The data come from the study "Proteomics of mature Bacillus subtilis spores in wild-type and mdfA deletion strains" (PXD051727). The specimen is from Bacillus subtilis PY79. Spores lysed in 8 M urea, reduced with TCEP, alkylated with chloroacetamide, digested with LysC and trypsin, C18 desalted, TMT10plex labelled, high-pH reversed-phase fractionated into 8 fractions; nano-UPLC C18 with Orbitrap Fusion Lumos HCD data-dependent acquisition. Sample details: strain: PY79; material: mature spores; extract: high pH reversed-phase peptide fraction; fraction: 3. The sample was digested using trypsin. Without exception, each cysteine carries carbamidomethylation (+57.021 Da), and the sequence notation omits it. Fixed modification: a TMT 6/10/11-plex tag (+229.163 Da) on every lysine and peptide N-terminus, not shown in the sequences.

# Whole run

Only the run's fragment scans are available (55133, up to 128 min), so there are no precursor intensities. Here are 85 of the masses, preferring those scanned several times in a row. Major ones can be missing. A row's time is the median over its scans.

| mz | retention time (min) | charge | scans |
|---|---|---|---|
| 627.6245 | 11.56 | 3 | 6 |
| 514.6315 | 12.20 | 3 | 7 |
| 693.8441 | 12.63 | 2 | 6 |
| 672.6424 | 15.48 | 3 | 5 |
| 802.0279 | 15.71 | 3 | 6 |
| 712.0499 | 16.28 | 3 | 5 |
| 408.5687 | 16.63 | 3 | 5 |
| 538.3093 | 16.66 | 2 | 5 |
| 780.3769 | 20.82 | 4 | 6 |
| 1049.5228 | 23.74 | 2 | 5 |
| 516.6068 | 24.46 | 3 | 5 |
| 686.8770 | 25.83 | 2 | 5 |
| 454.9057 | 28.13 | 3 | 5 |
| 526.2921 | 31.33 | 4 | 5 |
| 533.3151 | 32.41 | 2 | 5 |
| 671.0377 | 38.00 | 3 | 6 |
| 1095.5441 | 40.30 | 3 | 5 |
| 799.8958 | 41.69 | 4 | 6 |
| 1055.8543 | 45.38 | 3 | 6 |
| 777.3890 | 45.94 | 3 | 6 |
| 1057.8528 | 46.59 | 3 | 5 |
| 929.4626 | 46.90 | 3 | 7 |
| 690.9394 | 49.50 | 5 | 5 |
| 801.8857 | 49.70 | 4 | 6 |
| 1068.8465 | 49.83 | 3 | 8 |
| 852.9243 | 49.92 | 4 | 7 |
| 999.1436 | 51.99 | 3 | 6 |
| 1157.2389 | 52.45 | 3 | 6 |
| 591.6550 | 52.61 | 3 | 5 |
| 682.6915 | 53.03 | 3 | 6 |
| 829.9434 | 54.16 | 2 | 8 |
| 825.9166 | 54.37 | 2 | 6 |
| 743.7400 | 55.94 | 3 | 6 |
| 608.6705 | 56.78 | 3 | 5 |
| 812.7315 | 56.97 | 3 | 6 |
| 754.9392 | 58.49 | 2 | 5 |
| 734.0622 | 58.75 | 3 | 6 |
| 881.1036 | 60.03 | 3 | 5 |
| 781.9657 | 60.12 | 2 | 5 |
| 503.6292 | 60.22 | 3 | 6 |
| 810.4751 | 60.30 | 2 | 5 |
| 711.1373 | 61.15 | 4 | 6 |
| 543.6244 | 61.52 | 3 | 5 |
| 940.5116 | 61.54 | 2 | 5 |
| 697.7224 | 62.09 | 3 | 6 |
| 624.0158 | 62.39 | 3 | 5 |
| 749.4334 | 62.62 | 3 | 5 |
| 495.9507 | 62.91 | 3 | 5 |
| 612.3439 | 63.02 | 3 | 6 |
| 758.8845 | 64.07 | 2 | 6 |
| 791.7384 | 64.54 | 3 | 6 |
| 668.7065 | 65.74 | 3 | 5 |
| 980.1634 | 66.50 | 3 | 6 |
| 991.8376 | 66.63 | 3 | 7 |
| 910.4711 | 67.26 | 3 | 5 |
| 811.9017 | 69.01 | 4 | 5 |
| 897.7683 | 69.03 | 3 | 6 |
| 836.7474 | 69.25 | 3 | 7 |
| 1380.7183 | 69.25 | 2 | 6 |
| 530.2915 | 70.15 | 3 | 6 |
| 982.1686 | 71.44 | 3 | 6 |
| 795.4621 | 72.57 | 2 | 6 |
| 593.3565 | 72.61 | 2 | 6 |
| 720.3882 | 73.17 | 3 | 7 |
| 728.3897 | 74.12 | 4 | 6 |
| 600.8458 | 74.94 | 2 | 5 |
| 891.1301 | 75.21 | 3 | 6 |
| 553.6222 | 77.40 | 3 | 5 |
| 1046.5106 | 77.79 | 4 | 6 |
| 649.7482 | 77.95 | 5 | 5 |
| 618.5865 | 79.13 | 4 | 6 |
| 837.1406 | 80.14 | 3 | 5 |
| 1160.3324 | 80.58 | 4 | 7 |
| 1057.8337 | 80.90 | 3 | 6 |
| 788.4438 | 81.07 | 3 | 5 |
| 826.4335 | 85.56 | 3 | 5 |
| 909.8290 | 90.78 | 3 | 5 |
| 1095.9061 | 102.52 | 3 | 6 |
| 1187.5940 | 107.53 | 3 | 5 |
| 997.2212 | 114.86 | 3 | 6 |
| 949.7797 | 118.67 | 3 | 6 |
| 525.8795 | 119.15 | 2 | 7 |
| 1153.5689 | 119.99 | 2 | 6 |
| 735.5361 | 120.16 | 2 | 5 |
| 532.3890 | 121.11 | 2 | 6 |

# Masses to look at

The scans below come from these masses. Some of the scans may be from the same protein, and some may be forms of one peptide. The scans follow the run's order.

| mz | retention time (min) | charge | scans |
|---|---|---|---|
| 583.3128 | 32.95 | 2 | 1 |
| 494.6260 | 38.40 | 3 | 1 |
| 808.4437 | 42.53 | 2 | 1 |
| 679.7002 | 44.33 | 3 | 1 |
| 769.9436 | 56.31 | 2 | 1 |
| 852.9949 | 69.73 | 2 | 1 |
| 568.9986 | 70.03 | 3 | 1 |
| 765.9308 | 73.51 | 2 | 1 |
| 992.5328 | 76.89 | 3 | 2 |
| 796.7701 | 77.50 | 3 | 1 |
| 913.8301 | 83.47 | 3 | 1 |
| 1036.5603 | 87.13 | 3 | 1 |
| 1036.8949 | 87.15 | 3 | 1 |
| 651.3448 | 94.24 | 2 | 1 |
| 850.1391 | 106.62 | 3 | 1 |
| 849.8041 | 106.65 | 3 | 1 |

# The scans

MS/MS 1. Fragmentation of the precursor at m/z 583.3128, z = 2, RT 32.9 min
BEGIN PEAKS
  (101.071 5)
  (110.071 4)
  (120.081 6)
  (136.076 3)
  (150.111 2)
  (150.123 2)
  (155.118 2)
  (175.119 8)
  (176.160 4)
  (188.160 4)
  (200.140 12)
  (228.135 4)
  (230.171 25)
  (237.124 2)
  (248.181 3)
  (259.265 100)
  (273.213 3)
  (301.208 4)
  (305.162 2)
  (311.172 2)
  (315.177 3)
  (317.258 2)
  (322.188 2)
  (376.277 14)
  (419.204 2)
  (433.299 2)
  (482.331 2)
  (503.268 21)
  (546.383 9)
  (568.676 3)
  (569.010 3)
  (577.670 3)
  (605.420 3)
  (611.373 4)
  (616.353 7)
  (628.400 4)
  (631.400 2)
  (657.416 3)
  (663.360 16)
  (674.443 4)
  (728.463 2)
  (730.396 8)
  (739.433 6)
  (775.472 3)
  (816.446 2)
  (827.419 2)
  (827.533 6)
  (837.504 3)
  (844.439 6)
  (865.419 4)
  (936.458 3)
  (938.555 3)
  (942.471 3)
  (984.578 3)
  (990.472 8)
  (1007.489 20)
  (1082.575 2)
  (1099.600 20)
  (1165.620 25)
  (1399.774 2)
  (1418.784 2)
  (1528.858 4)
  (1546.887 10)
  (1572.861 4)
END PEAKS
Matched peaks: 175.119 is y1, 322.188 is y2, 663.360 is y5, 865.419 is y7, 301.208 is b1, 503.268 is b3, 616.353 is b4, 730.396 is b5, 844.439 is b6, 305.162 is y2-NH3, 419.204 is y3-NH3, 827.419 is b6-NH3, 273.213 is a1, 816.446 is a6, 1165.620 is prec, 120.081 is Imm-F, 230.171 is tag ion
Ranking:
- ASDINNFR (high, 99%)

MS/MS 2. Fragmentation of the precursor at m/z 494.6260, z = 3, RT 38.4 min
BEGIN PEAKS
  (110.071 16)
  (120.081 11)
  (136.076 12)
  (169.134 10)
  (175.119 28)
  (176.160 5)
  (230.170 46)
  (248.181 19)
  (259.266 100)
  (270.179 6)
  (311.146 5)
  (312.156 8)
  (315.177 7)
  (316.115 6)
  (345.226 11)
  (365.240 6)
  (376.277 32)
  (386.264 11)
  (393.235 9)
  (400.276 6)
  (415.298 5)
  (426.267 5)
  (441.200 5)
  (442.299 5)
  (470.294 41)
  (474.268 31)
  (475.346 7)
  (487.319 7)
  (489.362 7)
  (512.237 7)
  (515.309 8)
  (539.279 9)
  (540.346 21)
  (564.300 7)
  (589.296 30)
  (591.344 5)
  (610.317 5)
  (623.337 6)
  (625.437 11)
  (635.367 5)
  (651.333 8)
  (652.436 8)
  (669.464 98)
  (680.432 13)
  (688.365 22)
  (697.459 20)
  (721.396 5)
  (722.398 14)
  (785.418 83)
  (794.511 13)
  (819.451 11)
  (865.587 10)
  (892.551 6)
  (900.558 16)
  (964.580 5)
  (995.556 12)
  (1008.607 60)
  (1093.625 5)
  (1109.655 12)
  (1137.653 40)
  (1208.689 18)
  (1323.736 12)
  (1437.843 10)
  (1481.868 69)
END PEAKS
Matched peaks: 175.119 is y1, 345.226 is y3, 474.268 is y4, 589.296 is y5, 688.365 is y6, 785.418 is y7, 995.556 is y9, 487.319 is b2, 697.459 is b4, 794.511 is b5, 1008.607 is b7, 1137.653 is b8, 1208.689 is b9, 470.294 is b2-NH3, 680.432 is b4-NH3, 669.464 is a4, 1109.655 is a8, 1481.868 is prec, 312.156 is internal PVD, 316.115 is internal DEA, 441.200 is internal PVDE, 512.237 is internal PVDEA, 651.333 is internal PIPVDE, 230.170 is tag ion
Ranking:
- RTPIPVDEAVR (high, 99%)

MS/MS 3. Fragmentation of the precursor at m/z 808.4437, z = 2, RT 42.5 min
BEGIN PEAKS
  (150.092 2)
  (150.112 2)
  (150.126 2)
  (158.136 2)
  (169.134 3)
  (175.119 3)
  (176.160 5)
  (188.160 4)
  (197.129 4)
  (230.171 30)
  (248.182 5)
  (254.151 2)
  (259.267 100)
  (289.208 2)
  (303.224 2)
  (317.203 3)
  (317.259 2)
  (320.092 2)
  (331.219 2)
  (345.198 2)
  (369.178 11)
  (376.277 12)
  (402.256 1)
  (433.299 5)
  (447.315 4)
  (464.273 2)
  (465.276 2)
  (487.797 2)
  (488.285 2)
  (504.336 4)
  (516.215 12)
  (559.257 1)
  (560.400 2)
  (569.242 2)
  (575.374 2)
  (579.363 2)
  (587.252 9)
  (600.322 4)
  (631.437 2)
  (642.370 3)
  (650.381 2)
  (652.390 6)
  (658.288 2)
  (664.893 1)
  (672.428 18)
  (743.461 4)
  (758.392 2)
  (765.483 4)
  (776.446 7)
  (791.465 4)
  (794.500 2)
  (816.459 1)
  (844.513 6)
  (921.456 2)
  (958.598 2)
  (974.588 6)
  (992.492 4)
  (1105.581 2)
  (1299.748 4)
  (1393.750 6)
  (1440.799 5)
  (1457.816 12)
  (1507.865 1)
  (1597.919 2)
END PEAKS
Matched peaks: 376.277 is y1, 447.315 is y2, 560.400 is y3, 631.437 is y4, 794.500 is y5, 331.219 is b1, 402.256 is b2, 600.322 is b4-CH4SO, 758.392 is b6-CH4SO, 921.456 is b7-CH4SO, 992.492 is b8-CH4SO, 1105.581 is b9-CH4SO, 303.224 is a1, 776.446 is prec-CH4SO^2+, 230.171 is tag ion
Ranking:
- TAM(ox)DASYAIAK (fairly high, 90%)

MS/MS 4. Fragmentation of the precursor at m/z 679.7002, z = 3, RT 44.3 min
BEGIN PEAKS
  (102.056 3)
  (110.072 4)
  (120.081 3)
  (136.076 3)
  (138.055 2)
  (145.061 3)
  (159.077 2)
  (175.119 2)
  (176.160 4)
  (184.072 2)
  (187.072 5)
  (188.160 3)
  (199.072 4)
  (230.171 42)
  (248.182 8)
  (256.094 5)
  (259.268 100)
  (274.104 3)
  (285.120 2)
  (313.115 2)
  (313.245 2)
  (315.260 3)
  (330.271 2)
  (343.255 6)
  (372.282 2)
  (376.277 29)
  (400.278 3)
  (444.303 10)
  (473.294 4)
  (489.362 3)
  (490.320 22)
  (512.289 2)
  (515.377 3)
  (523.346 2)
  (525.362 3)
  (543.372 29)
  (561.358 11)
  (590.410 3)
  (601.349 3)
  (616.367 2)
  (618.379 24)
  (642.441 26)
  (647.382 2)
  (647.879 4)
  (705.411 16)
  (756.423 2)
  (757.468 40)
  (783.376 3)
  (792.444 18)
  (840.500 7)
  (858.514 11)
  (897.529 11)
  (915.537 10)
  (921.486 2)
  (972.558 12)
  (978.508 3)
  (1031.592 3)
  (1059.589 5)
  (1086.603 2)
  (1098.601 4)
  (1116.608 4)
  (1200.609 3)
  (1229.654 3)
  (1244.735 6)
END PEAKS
Matched peaks: 376.277 is y1, 490.320 is y2, 561.358 is y3, 618.379 is y4, 705.411 is y5, 792.444 is y6, 921.486 is y7, 978.508 is y8, 343.255 is b1, 444.303 is b2, 543.372 is b3, 642.441 is b4, 757.468 is b5, 858.514 is b6, 915.537 is b7, 972.558 is b8, 1059.589 is b9, 1116.608 is b10, 473.294 is y2-NH3, 601.349 is y4-NH3, 525.362 is b3-H2O, 840.500 is b6-H2O, 897.529 is b7-H2O, 1098.601 is b10-H2O, 315.260 is a1, 515.377 is a3, 1031.592 is a9, 145.061 is internal GS, 159.077 is internal TG, 187.072 is internal GE, 256.094 is internal DTG-H2O, 274.104 is internal DTG, 102.056 is Imm-E, 230.171 is tag ion
Ranking:
- ITVVDTGGSGESSGANK (high, 99%)

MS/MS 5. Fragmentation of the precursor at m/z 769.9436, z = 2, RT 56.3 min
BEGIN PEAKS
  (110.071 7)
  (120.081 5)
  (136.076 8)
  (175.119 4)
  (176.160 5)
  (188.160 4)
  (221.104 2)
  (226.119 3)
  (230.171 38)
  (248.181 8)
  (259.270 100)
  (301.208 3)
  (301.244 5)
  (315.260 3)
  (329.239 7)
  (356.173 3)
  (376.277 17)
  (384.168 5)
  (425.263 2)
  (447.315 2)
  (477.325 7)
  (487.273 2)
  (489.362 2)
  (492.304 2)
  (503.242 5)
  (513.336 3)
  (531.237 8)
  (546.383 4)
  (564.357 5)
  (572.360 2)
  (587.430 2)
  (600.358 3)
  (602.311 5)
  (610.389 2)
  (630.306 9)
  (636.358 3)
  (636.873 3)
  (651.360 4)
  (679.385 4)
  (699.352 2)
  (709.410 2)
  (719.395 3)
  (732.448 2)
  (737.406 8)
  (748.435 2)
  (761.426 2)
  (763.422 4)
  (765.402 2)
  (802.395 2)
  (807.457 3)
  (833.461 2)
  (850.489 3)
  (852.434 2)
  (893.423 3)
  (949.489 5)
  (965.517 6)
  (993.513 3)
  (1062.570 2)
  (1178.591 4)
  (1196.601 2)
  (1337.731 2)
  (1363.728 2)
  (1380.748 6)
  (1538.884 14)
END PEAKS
Matched peaks: 376.277 is y1, 477.325 is y2, 301.208 is b1, 487.273 is b3, 600.358 is b4, 763.422 is b5, 1062.570 is b8, 572.360 is a4, 1538.884 is prec, 136.076 is Imm-Y, 230.171 is tag ion
Ranking:
- AEGLYIADTK (fairly high, 90%)

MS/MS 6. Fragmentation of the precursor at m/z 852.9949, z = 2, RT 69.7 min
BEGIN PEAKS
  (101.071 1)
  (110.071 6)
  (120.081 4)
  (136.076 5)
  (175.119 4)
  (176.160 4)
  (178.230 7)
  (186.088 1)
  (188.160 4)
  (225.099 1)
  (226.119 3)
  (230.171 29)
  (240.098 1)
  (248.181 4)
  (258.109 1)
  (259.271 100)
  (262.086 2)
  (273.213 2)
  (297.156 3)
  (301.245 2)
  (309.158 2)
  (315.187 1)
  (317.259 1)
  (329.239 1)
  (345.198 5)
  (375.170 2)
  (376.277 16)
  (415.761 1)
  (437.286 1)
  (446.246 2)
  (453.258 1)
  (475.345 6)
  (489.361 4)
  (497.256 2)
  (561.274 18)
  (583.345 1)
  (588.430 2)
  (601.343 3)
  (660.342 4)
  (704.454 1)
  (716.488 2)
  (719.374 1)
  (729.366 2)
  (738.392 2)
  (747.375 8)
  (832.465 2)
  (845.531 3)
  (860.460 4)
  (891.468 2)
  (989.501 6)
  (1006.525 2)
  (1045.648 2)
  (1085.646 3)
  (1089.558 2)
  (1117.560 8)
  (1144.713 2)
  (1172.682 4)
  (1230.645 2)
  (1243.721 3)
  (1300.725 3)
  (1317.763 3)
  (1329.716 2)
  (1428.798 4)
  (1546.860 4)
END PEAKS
Matched peaks: 376.277 is y1, 475.345 is y2, 588.430 is y3, 716.488 is y4, 845.531 is y5, 1045.648 is y7, 1144.713 is y8, 345.198 is b1, 446.246 is b2, 561.274 is b3, 660.342 is b4, 747.375 is b5, 860.460 is b6, 989.501 is b7, 1117.560 is b8, 1230.645 is b9, 1329.716 is b10, 729.366 is b5-H2O, 719.374 is a5, 832.465 is a6, 1089.558 is a8, 101.071 is Imm-Q, 230.171 is tag ion
Ranking:
- DTDVSIEQIVK (high, 99%)

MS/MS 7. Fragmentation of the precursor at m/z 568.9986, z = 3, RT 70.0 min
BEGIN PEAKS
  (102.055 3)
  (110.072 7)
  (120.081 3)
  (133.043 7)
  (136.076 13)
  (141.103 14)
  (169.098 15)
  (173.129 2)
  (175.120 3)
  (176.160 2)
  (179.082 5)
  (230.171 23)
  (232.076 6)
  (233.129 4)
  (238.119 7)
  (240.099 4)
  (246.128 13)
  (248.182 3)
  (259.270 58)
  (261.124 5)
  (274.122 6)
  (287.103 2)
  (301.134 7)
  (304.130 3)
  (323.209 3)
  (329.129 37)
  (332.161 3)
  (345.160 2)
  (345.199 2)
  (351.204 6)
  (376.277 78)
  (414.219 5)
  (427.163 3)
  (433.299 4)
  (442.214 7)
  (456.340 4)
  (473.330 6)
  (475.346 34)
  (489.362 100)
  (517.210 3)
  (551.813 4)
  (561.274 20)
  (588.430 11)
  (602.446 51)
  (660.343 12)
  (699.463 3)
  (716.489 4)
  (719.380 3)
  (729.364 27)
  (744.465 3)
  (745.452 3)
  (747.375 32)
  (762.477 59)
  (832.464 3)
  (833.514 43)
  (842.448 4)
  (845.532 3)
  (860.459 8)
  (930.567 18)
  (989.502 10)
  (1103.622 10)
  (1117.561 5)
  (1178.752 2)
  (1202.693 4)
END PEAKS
Same neutral mass as scan 6, in a different charge state and at about the same time. Recurring here: scan 6's b6, b7, b8, y1, y2, y3, y4 and y5.
Matched peaks: 376.277 is y1, 475.346 is y2, 588.430 is y3, 716.489 is y4, 845.532 is y5, 345.199 is b1, 561.274 is b3, 660.343 is b4, 747.375 is b5, 860.459 is b6, 989.502 is b7, 1117.561 is b8, 699.463 is y4-NH3, 729.364 is b5-H2O, 842.448 is b6-H2O, 719.380 is a5, 832.464 is a6, 102.055 is Imm-E, 230.171 is tag ion
Ranking:
- DTDVSIEQIVK (high, 99%)

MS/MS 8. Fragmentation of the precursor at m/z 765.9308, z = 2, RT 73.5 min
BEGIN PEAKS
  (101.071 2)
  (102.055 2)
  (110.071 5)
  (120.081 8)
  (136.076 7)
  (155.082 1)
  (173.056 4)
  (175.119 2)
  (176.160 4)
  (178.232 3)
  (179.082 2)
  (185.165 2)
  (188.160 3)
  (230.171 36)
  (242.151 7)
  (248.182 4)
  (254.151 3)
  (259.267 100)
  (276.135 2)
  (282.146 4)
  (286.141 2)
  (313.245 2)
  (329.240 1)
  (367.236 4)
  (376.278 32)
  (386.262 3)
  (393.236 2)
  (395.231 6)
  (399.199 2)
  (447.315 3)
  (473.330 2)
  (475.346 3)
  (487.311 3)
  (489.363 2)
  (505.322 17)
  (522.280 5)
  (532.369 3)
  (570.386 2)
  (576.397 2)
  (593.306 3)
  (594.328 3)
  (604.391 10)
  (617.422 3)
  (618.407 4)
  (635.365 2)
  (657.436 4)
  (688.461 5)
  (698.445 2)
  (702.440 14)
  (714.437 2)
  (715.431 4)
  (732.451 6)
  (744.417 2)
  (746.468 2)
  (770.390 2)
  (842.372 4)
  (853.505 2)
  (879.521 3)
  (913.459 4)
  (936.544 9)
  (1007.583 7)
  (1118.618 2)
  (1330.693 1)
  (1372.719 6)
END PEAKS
Matched peaks: 376.278 is y1, 505.322 is y2, 618.407 is y3, 393.236 is b1, 522.280 is b2, 635.365 is b3, 913.459 is b5, 487.311 is y2-H2O, 715.431 is y4-H2O, 102.055 is Imm-E, 136.076 is Imm-Y, 230.171 is tag ion
Ranking:
- YELYDLEK (fairly high, 90%)

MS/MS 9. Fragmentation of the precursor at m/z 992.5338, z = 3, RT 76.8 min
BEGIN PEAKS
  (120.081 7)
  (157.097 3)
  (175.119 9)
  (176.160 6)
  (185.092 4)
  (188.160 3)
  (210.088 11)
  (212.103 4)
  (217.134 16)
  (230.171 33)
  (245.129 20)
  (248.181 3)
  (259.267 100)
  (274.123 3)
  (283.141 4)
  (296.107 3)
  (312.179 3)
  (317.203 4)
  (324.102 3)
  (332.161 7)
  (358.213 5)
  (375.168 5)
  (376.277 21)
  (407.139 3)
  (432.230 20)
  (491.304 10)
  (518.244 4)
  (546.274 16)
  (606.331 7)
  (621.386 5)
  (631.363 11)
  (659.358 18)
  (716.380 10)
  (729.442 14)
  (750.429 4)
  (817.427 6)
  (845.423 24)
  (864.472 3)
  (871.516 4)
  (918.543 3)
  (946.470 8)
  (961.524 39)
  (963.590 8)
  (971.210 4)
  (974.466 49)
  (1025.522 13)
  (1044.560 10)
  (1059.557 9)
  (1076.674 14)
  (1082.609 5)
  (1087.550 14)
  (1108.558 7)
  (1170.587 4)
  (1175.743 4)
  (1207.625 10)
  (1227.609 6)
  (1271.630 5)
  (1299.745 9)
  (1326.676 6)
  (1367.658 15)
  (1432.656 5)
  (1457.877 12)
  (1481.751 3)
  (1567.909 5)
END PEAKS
Matched peaks: 376.277 is y1, 491.304 is y2, 606.331 is y3, 963.590 is y4, 1076.674 is y5, 1175.743 is y6, 1457.877 is y9, 729.442 is y9^2+, 871.516 is y12^2+, 317.203 is b1, 432.230 is b2, 546.274 is b3, 659.358 is b4, 716.380 is b5, 845.423 is b6, 974.466 is b7, 1087.550 is b8, 1170.587 is b9-CH4SO, 1227.609 is b10-CH4SO, 1326.676 is b11-CH4SO, 631.363 is a4, 817.427 is a6, 946.470 is a7, 1059.557 is a8, 971.210 is prec-CH4SO^3+, 283.141 is internal PNA, 230.171 is tag ion
Ranking:
- SDNIGEEIM(ox)GVQPNAVLKDDK (high, 99%)

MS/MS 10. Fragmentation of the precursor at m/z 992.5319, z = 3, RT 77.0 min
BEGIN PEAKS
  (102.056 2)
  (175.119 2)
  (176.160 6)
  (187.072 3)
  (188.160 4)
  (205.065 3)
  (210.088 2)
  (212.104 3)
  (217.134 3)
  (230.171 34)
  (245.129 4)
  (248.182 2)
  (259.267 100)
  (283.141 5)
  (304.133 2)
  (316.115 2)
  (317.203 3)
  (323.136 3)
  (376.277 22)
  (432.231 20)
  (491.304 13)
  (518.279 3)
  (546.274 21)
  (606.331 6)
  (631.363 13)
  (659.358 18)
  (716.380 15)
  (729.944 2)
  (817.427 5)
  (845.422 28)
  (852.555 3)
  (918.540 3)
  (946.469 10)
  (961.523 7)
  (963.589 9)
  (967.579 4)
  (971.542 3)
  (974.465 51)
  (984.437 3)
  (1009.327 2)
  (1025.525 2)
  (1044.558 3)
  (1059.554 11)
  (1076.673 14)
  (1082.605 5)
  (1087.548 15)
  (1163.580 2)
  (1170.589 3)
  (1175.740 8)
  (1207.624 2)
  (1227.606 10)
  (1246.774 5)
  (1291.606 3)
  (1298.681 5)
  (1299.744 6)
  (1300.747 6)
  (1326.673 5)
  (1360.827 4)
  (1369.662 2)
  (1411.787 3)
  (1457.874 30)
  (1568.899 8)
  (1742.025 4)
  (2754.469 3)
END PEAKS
The same precursor as scan 9 and at about the same time. The peaks in common include that scan's b8, y1, y2, y3, y4, y5, y6 and y9.
Matched peaks: 376.277 is y1, 491.304 is y2, 606.331 is y3, 963.589 is y4, 1076.673 is y5, 1175.740 is y6, 1246.774 is y7, 1360.827 is y8, 1457.874 is y9, 1742.025 is y12, 317.203 is b1, 432.231 is b2, 546.274 is b3, 659.358 is b4, 716.380 is b5, 845.422 is b6, 974.465 is b7, 1087.548 is b8, 1291.606 is b10, 1568.899 is y10-NH3, 1170.589 is b9-CH4SO, 1227.606 is b10-CH4SO, 1326.673 is b11-CH4SO, 518.279 is a3, 631.363 is a4, 817.427 is a6, 946.469 is a7, 1059.554 is a8, 187.072 is internal GE, 205.065 is internal M(ox)G, 212.104 is internal PN, 283.141 is internal PNA, 304.133 is internal M(ox)GV, 316.115 is internal GEE, 852.555 is internal PNAVLK, 102.056 is Imm-E, 230.171 is tag ion
Ranking:
- SDNIGEEIM(ox)GVQPNAVLKDDK (fairly high, 90%)

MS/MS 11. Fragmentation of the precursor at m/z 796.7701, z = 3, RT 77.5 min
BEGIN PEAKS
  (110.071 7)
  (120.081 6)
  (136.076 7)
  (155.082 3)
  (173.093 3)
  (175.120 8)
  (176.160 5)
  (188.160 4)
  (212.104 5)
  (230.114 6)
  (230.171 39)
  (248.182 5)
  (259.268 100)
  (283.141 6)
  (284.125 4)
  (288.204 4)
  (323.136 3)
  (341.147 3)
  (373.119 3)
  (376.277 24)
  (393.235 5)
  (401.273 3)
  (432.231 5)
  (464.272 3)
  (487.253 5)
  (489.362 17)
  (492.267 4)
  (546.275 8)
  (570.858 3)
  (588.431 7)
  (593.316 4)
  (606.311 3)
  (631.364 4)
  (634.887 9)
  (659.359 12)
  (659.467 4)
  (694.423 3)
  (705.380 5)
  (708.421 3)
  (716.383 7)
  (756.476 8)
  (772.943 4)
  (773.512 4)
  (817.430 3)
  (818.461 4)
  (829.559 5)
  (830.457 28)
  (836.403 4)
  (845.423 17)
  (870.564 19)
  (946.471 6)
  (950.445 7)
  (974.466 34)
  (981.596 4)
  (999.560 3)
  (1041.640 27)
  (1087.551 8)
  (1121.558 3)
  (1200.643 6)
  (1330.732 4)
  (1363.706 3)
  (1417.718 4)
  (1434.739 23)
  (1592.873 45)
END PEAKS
Against scan 10, the neutral mass is about 587.29 Da lighter. The peaks in common include scan 10's b2, b3, b4, b5, b6, b7, b8 and y1.
Matched peaks: 376.277 is y1, 489.362 is y2, 588.431 is y3, 659.467 is y4, 773.512 is y5, 870.564 is y6, 432.231 is b2, 546.275 is b3, 659.359 is b4, 716.383 is b5, 845.423 is b6, 974.466 is b7, 1087.551 is b8, 981.596 is y7-NH3, 631.364 is a4, 817.430 is a6, 946.471 is a7, 283.141 is internal PNA, 230.171 is tag ion
Ranking:
- SDNIGEEIM(ox)GVQPNAVLK (high, 99%)

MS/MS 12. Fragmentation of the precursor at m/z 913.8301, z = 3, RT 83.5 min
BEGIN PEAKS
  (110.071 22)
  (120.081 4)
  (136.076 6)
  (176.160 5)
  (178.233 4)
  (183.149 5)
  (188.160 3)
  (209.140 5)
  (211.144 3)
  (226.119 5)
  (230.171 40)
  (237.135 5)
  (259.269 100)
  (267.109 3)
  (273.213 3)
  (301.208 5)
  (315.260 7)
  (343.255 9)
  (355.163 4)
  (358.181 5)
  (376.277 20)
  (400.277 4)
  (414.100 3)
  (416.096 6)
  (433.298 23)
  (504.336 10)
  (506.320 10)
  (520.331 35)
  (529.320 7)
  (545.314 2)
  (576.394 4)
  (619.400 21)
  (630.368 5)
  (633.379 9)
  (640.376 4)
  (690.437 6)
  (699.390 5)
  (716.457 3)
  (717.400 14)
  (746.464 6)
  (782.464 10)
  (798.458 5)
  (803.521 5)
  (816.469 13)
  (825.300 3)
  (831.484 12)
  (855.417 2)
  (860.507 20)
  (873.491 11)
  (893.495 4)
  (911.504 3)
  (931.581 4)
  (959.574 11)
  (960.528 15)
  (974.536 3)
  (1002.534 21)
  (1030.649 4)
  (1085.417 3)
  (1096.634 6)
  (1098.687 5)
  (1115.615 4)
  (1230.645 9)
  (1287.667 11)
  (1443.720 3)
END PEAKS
Matched peaks: 376.277 is y1, 433.298 is y2, 504.336 is y3, 633.379 is y4, 746.464 is y5, 860.507 is y6, 959.574 is y7, 1096.634 is y8, 301.208 is b1, 400.277 is b2, 529.320 is b3, 630.368 is b4, 717.400 is b5, 816.469 is b6, 873.491 is b7, 1002.534 is b8, 1115.615 is b9, 1230.645 is b10, 1287.667 is b11, 699.390 is b5-H2O, 798.458 is b6-H2O, 273.213 is a1, 974.536 is a8, 110.071 is Imm-H, 230.171 is tag ion
Ranking:
- AVETSVGELDGVSAVHVNLEAGK (fairly high, 90%)

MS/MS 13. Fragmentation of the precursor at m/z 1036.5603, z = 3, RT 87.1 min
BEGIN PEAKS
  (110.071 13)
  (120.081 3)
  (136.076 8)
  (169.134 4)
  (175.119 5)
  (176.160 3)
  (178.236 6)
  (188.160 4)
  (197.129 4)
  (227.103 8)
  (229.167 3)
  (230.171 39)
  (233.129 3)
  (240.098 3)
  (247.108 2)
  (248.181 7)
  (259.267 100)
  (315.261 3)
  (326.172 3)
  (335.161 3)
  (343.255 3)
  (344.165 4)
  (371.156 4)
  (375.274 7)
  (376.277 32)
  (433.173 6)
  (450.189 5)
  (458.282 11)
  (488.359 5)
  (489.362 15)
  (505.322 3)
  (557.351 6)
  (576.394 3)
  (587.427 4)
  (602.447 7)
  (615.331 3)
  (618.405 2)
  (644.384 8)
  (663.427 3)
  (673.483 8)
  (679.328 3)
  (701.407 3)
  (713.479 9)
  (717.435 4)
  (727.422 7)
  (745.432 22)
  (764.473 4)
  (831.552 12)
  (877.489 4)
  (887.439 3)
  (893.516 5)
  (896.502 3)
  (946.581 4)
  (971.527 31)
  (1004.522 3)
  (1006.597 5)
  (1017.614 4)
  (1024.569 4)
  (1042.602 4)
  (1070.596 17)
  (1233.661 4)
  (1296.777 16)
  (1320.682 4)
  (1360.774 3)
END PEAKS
Matched peaks: 376.277 is y1, 489.362 is y2, 602.447 is y3, 673.483 is y4, 831.552 is y6, 946.581 is y7, 1017.614 is y8, 1360.774 is y11, 343.255 is b1, 458.282 is b2, 557.351 is b3, 644.384 is b4, 745.432 is b5, 971.527 is b7, 1070.596 is b8, 1233.661 is b9, 1296.777 is y11-CH4SO, 727.422 is b5-H2O, 315.261 is a1, 717.435 is a5, 1042.602 is a8, 326.172 is internal PEV, 344.165 is internal PVM(ox), 433.173 is internal VM(ox)AD, 136.076 is Imm-Y, 230.171 is tag ion
Ranking:
- LDVSTPEVYTEQGVPVM(ox)ADGTAIIK (high, 99%)

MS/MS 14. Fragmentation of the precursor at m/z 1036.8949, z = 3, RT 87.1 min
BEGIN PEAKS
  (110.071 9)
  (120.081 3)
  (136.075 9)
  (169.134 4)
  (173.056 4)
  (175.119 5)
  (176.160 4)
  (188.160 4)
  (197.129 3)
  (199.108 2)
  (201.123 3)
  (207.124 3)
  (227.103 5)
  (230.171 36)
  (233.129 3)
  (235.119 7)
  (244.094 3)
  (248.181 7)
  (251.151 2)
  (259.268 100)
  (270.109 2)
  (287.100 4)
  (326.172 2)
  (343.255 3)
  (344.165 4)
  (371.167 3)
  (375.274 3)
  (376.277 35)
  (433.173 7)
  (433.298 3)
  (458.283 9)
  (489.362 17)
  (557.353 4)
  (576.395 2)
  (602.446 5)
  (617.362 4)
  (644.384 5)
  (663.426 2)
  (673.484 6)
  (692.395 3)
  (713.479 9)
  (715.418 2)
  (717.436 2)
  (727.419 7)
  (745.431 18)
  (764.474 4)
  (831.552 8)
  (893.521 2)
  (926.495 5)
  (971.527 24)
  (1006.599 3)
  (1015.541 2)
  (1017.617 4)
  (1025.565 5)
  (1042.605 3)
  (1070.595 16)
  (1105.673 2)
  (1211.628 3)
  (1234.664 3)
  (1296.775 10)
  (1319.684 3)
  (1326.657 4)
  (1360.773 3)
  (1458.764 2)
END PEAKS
Matched peaks: 376.277 is y1, 489.362 is y2, 602.446 is y3, 673.484 is y4, 831.552 is y6, 1017.617 is y8, 1360.773 is y11, 343.255 is b1, 458.283 is b2, 557.353 is b3, 644.384 is b4, 745.431 is b5, 971.527 is b7, 1070.595 is b8, 1296.775 is y11-CH4SO, 727.419 is b5-H2O, 717.436 is a5, 1042.605 is a8, 244.094 is internal ADG, 326.172 is internal PEV, 344.165 is internal PVM(ox), 433.173 is internal VM(ox)AD, 136.075 is Imm-Y, 230.171 is tag ion
Ranking:
- LDVSTPEVYTEQGVPVM(ox)ADGTAIIK selected as M+1 (high, 98%)

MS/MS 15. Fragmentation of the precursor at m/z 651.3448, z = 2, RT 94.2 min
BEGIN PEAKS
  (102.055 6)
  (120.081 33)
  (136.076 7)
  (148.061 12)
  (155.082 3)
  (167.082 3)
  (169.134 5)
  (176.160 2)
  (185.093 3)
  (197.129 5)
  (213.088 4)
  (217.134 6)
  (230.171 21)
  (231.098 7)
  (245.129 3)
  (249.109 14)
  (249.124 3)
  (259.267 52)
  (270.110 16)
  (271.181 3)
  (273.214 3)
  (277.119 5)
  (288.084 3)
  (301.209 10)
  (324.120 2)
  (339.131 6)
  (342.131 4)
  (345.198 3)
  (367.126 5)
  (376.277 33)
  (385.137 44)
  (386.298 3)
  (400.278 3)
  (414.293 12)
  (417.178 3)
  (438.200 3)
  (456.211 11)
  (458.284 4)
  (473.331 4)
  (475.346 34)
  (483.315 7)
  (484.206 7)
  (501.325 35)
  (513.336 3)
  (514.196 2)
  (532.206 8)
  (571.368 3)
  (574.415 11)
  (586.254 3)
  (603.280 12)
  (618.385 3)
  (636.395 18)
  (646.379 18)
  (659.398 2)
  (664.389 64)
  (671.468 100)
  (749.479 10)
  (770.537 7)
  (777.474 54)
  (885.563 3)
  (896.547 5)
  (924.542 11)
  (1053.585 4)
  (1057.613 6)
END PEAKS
Matched peaks: 148.061 is y1, 249.109 is y2, 301.209 is b1, 414.293 is b2, 501.325 is b3, 664.389 is b4, 777.474 is b5, 924.542 is b6, 1053.585 is b7, 231.098 is y2-H2O, 483.315 is b3-H2O, 646.379 is b4-H2O, 273.214 is a1, 386.298 is a2, 473.331 is a3, 636.395 is a4, 749.479 is a5, 896.547 is a6, 102.055 is Imm-E, 120.081 is Imm-F, 136.076 is Imm-Y, 230.171 is tag ion
Ranking:
- ALSYLFETE (high, 99%)

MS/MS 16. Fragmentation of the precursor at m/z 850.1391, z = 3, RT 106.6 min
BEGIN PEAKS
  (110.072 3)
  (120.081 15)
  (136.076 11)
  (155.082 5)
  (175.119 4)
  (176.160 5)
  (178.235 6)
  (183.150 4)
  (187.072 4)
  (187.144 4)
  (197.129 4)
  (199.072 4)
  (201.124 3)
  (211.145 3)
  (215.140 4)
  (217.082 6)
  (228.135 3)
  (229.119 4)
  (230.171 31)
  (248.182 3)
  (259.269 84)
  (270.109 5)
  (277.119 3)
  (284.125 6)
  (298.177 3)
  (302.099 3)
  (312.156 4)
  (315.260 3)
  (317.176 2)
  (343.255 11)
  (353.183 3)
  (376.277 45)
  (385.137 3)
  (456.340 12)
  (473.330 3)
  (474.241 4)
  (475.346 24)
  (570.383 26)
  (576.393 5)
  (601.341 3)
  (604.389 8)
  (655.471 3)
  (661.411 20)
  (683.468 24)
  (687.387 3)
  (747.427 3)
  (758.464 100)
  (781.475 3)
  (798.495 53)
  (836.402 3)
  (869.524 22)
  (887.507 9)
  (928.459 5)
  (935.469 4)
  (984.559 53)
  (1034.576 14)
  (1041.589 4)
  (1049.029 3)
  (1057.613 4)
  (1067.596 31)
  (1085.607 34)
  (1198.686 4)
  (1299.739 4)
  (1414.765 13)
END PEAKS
Matched peaks: 376.277 is y1, 475.346 is y2, 604.389 is y3, 661.411 is y4, 758.464 is y5, 887.507 is y6, 1034.576 is y7, 343.255 is b1, 456.340 is b2, 570.383 is b3, 683.468 is b4, 798.495 is b5, 869.524 is b6, 984.559 is b7, 1085.607 is b8, 1198.686 is b9, 1299.739 is b10, 1414.765 is b11, 781.475 is b5-NH3, 1067.596 is b8-H2O, 315.260 is a1, 655.471 is a4, 1057.613 is a8, 155.082 is internal PG, 187.072 is internal DA, 187.144 is internal TL-CO, 197.129 is internal TL-H2O, 199.072 is internal DT-H2O, 201.124 is internal ID-CO, 215.140 is internal TL, 217.082 is internal DT, 228.135 is internal LN, 229.119 is internal ID, 277.119 is internal FE, 284.125 is internal EPG, 302.099 is internal DAD, 120.081 is Imm-F, 230.171 is tag ion
Ranking:
- LLNIDADTLTDVFEPGEVK selected as M+1 (high, 99%)

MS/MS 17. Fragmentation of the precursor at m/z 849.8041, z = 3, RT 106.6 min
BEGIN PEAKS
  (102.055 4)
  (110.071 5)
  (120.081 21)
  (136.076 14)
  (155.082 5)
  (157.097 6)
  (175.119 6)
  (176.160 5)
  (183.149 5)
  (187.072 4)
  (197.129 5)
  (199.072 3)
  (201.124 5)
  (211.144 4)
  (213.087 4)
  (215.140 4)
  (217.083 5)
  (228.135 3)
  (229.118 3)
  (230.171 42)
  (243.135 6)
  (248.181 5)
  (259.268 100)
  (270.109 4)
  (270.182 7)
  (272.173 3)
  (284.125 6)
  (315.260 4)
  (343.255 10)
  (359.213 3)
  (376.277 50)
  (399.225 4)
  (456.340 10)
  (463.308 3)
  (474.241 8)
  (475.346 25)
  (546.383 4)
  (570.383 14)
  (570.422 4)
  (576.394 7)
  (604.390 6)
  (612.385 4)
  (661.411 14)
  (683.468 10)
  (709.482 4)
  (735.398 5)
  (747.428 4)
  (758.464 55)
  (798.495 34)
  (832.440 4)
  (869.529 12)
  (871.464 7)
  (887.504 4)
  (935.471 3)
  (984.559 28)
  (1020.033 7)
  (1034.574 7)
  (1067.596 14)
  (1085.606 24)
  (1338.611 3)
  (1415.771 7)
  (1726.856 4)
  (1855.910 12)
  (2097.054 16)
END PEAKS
Matched peaks: 376.277 is y1, 475.346 is y2, 604.390 is y3, 661.411 is y4, 758.464 is y5, 887.504 is y6, 1034.574 is y7, 343.255 is b1, 456.340 is b2, 570.383 is b3, 683.468 is b4, 798.495 is b5, 869.529 is b6, 984.559 is b7, 1085.606 is b8, 1067.596 is b8-H2O, 315.260 is a1, 155.082 is internal PG, 187.072 is internal DA, 197.129 is internal TL-H2O, 199.072 is internal DT-H2O, 201.124 is internal ID-CO, 215.140 is internal TL, 217.083 is internal DT, 228.135 is internal LN, 229.118 is internal ID, 284.125 is internal EPG, 102.055 is Imm-E, 120.081 is Imm-F, 230.171 is tag ion
Ranking:
- LLNIDADTLTDVFEPGEVK (high, 99%)

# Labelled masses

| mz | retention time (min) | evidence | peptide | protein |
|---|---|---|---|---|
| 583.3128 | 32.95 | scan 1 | ASDINNFR | ytoQ |
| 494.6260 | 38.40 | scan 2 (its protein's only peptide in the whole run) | RTPIPVDEAVR | moeA (rests on one peptide) |
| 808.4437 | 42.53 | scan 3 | TAM(ox)DASYAIAK | ytoQ |
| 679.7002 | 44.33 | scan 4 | ITVVDTGGSGESSGANK | floT |
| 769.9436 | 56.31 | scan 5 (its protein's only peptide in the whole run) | AEGLYIADTK | yuaD (rests on one peptide) |
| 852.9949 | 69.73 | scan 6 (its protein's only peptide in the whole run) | DTDVSIEQIVK | cheW (rests on one peptide) |
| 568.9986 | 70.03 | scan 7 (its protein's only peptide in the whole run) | DTDVSIEQIVK | cheW (rests on one peptide) |
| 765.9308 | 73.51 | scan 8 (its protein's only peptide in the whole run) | YELYDLEK | yitT (rests on one peptide) |
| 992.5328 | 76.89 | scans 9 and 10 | SDNIGEEIM(ox)GVQPNAVLKDDK | ytoQ |
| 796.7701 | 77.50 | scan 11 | SDNIGEEIM(ox)GVQPNAVLK | ytoQ |
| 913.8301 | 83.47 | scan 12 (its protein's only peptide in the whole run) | AVETSVGELDGVSAVHVNLEAGK | copZ (rests on one peptide) |
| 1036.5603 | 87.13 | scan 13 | LDVSTPEVYTEQGVPVM(ox)ADGTAIIK | floT |
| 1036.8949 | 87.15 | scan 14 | LDVSTPEVYTEQGVPVM(ox)ADGTAIIK selected as M+1 | floT |
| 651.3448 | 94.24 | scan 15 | ALSYLFETE | ytoQ |
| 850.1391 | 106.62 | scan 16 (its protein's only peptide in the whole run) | LLNIDADTLTDVFEPGEVK selected as M+1 | trmB (rests on one peptide) |
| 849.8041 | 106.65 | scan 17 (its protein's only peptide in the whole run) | LLNIDADTLTDVFEPGEVK | trmB (rests on one peptide) |

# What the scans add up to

- Scans 1, 3, 9, 10, 11 and 15: 5 peptides of Uncharacterized protein YtoQ (ytoQ, O34305). These scans cover residues 42-70, 94-104 and 140-148 of its 148 residues.
- Scans 4, 13 and 14: 2 peptides of Flotillin-like protein FloT (floT, O32076). These scans cover residues 84-108 and 435-451 of its 509 residues.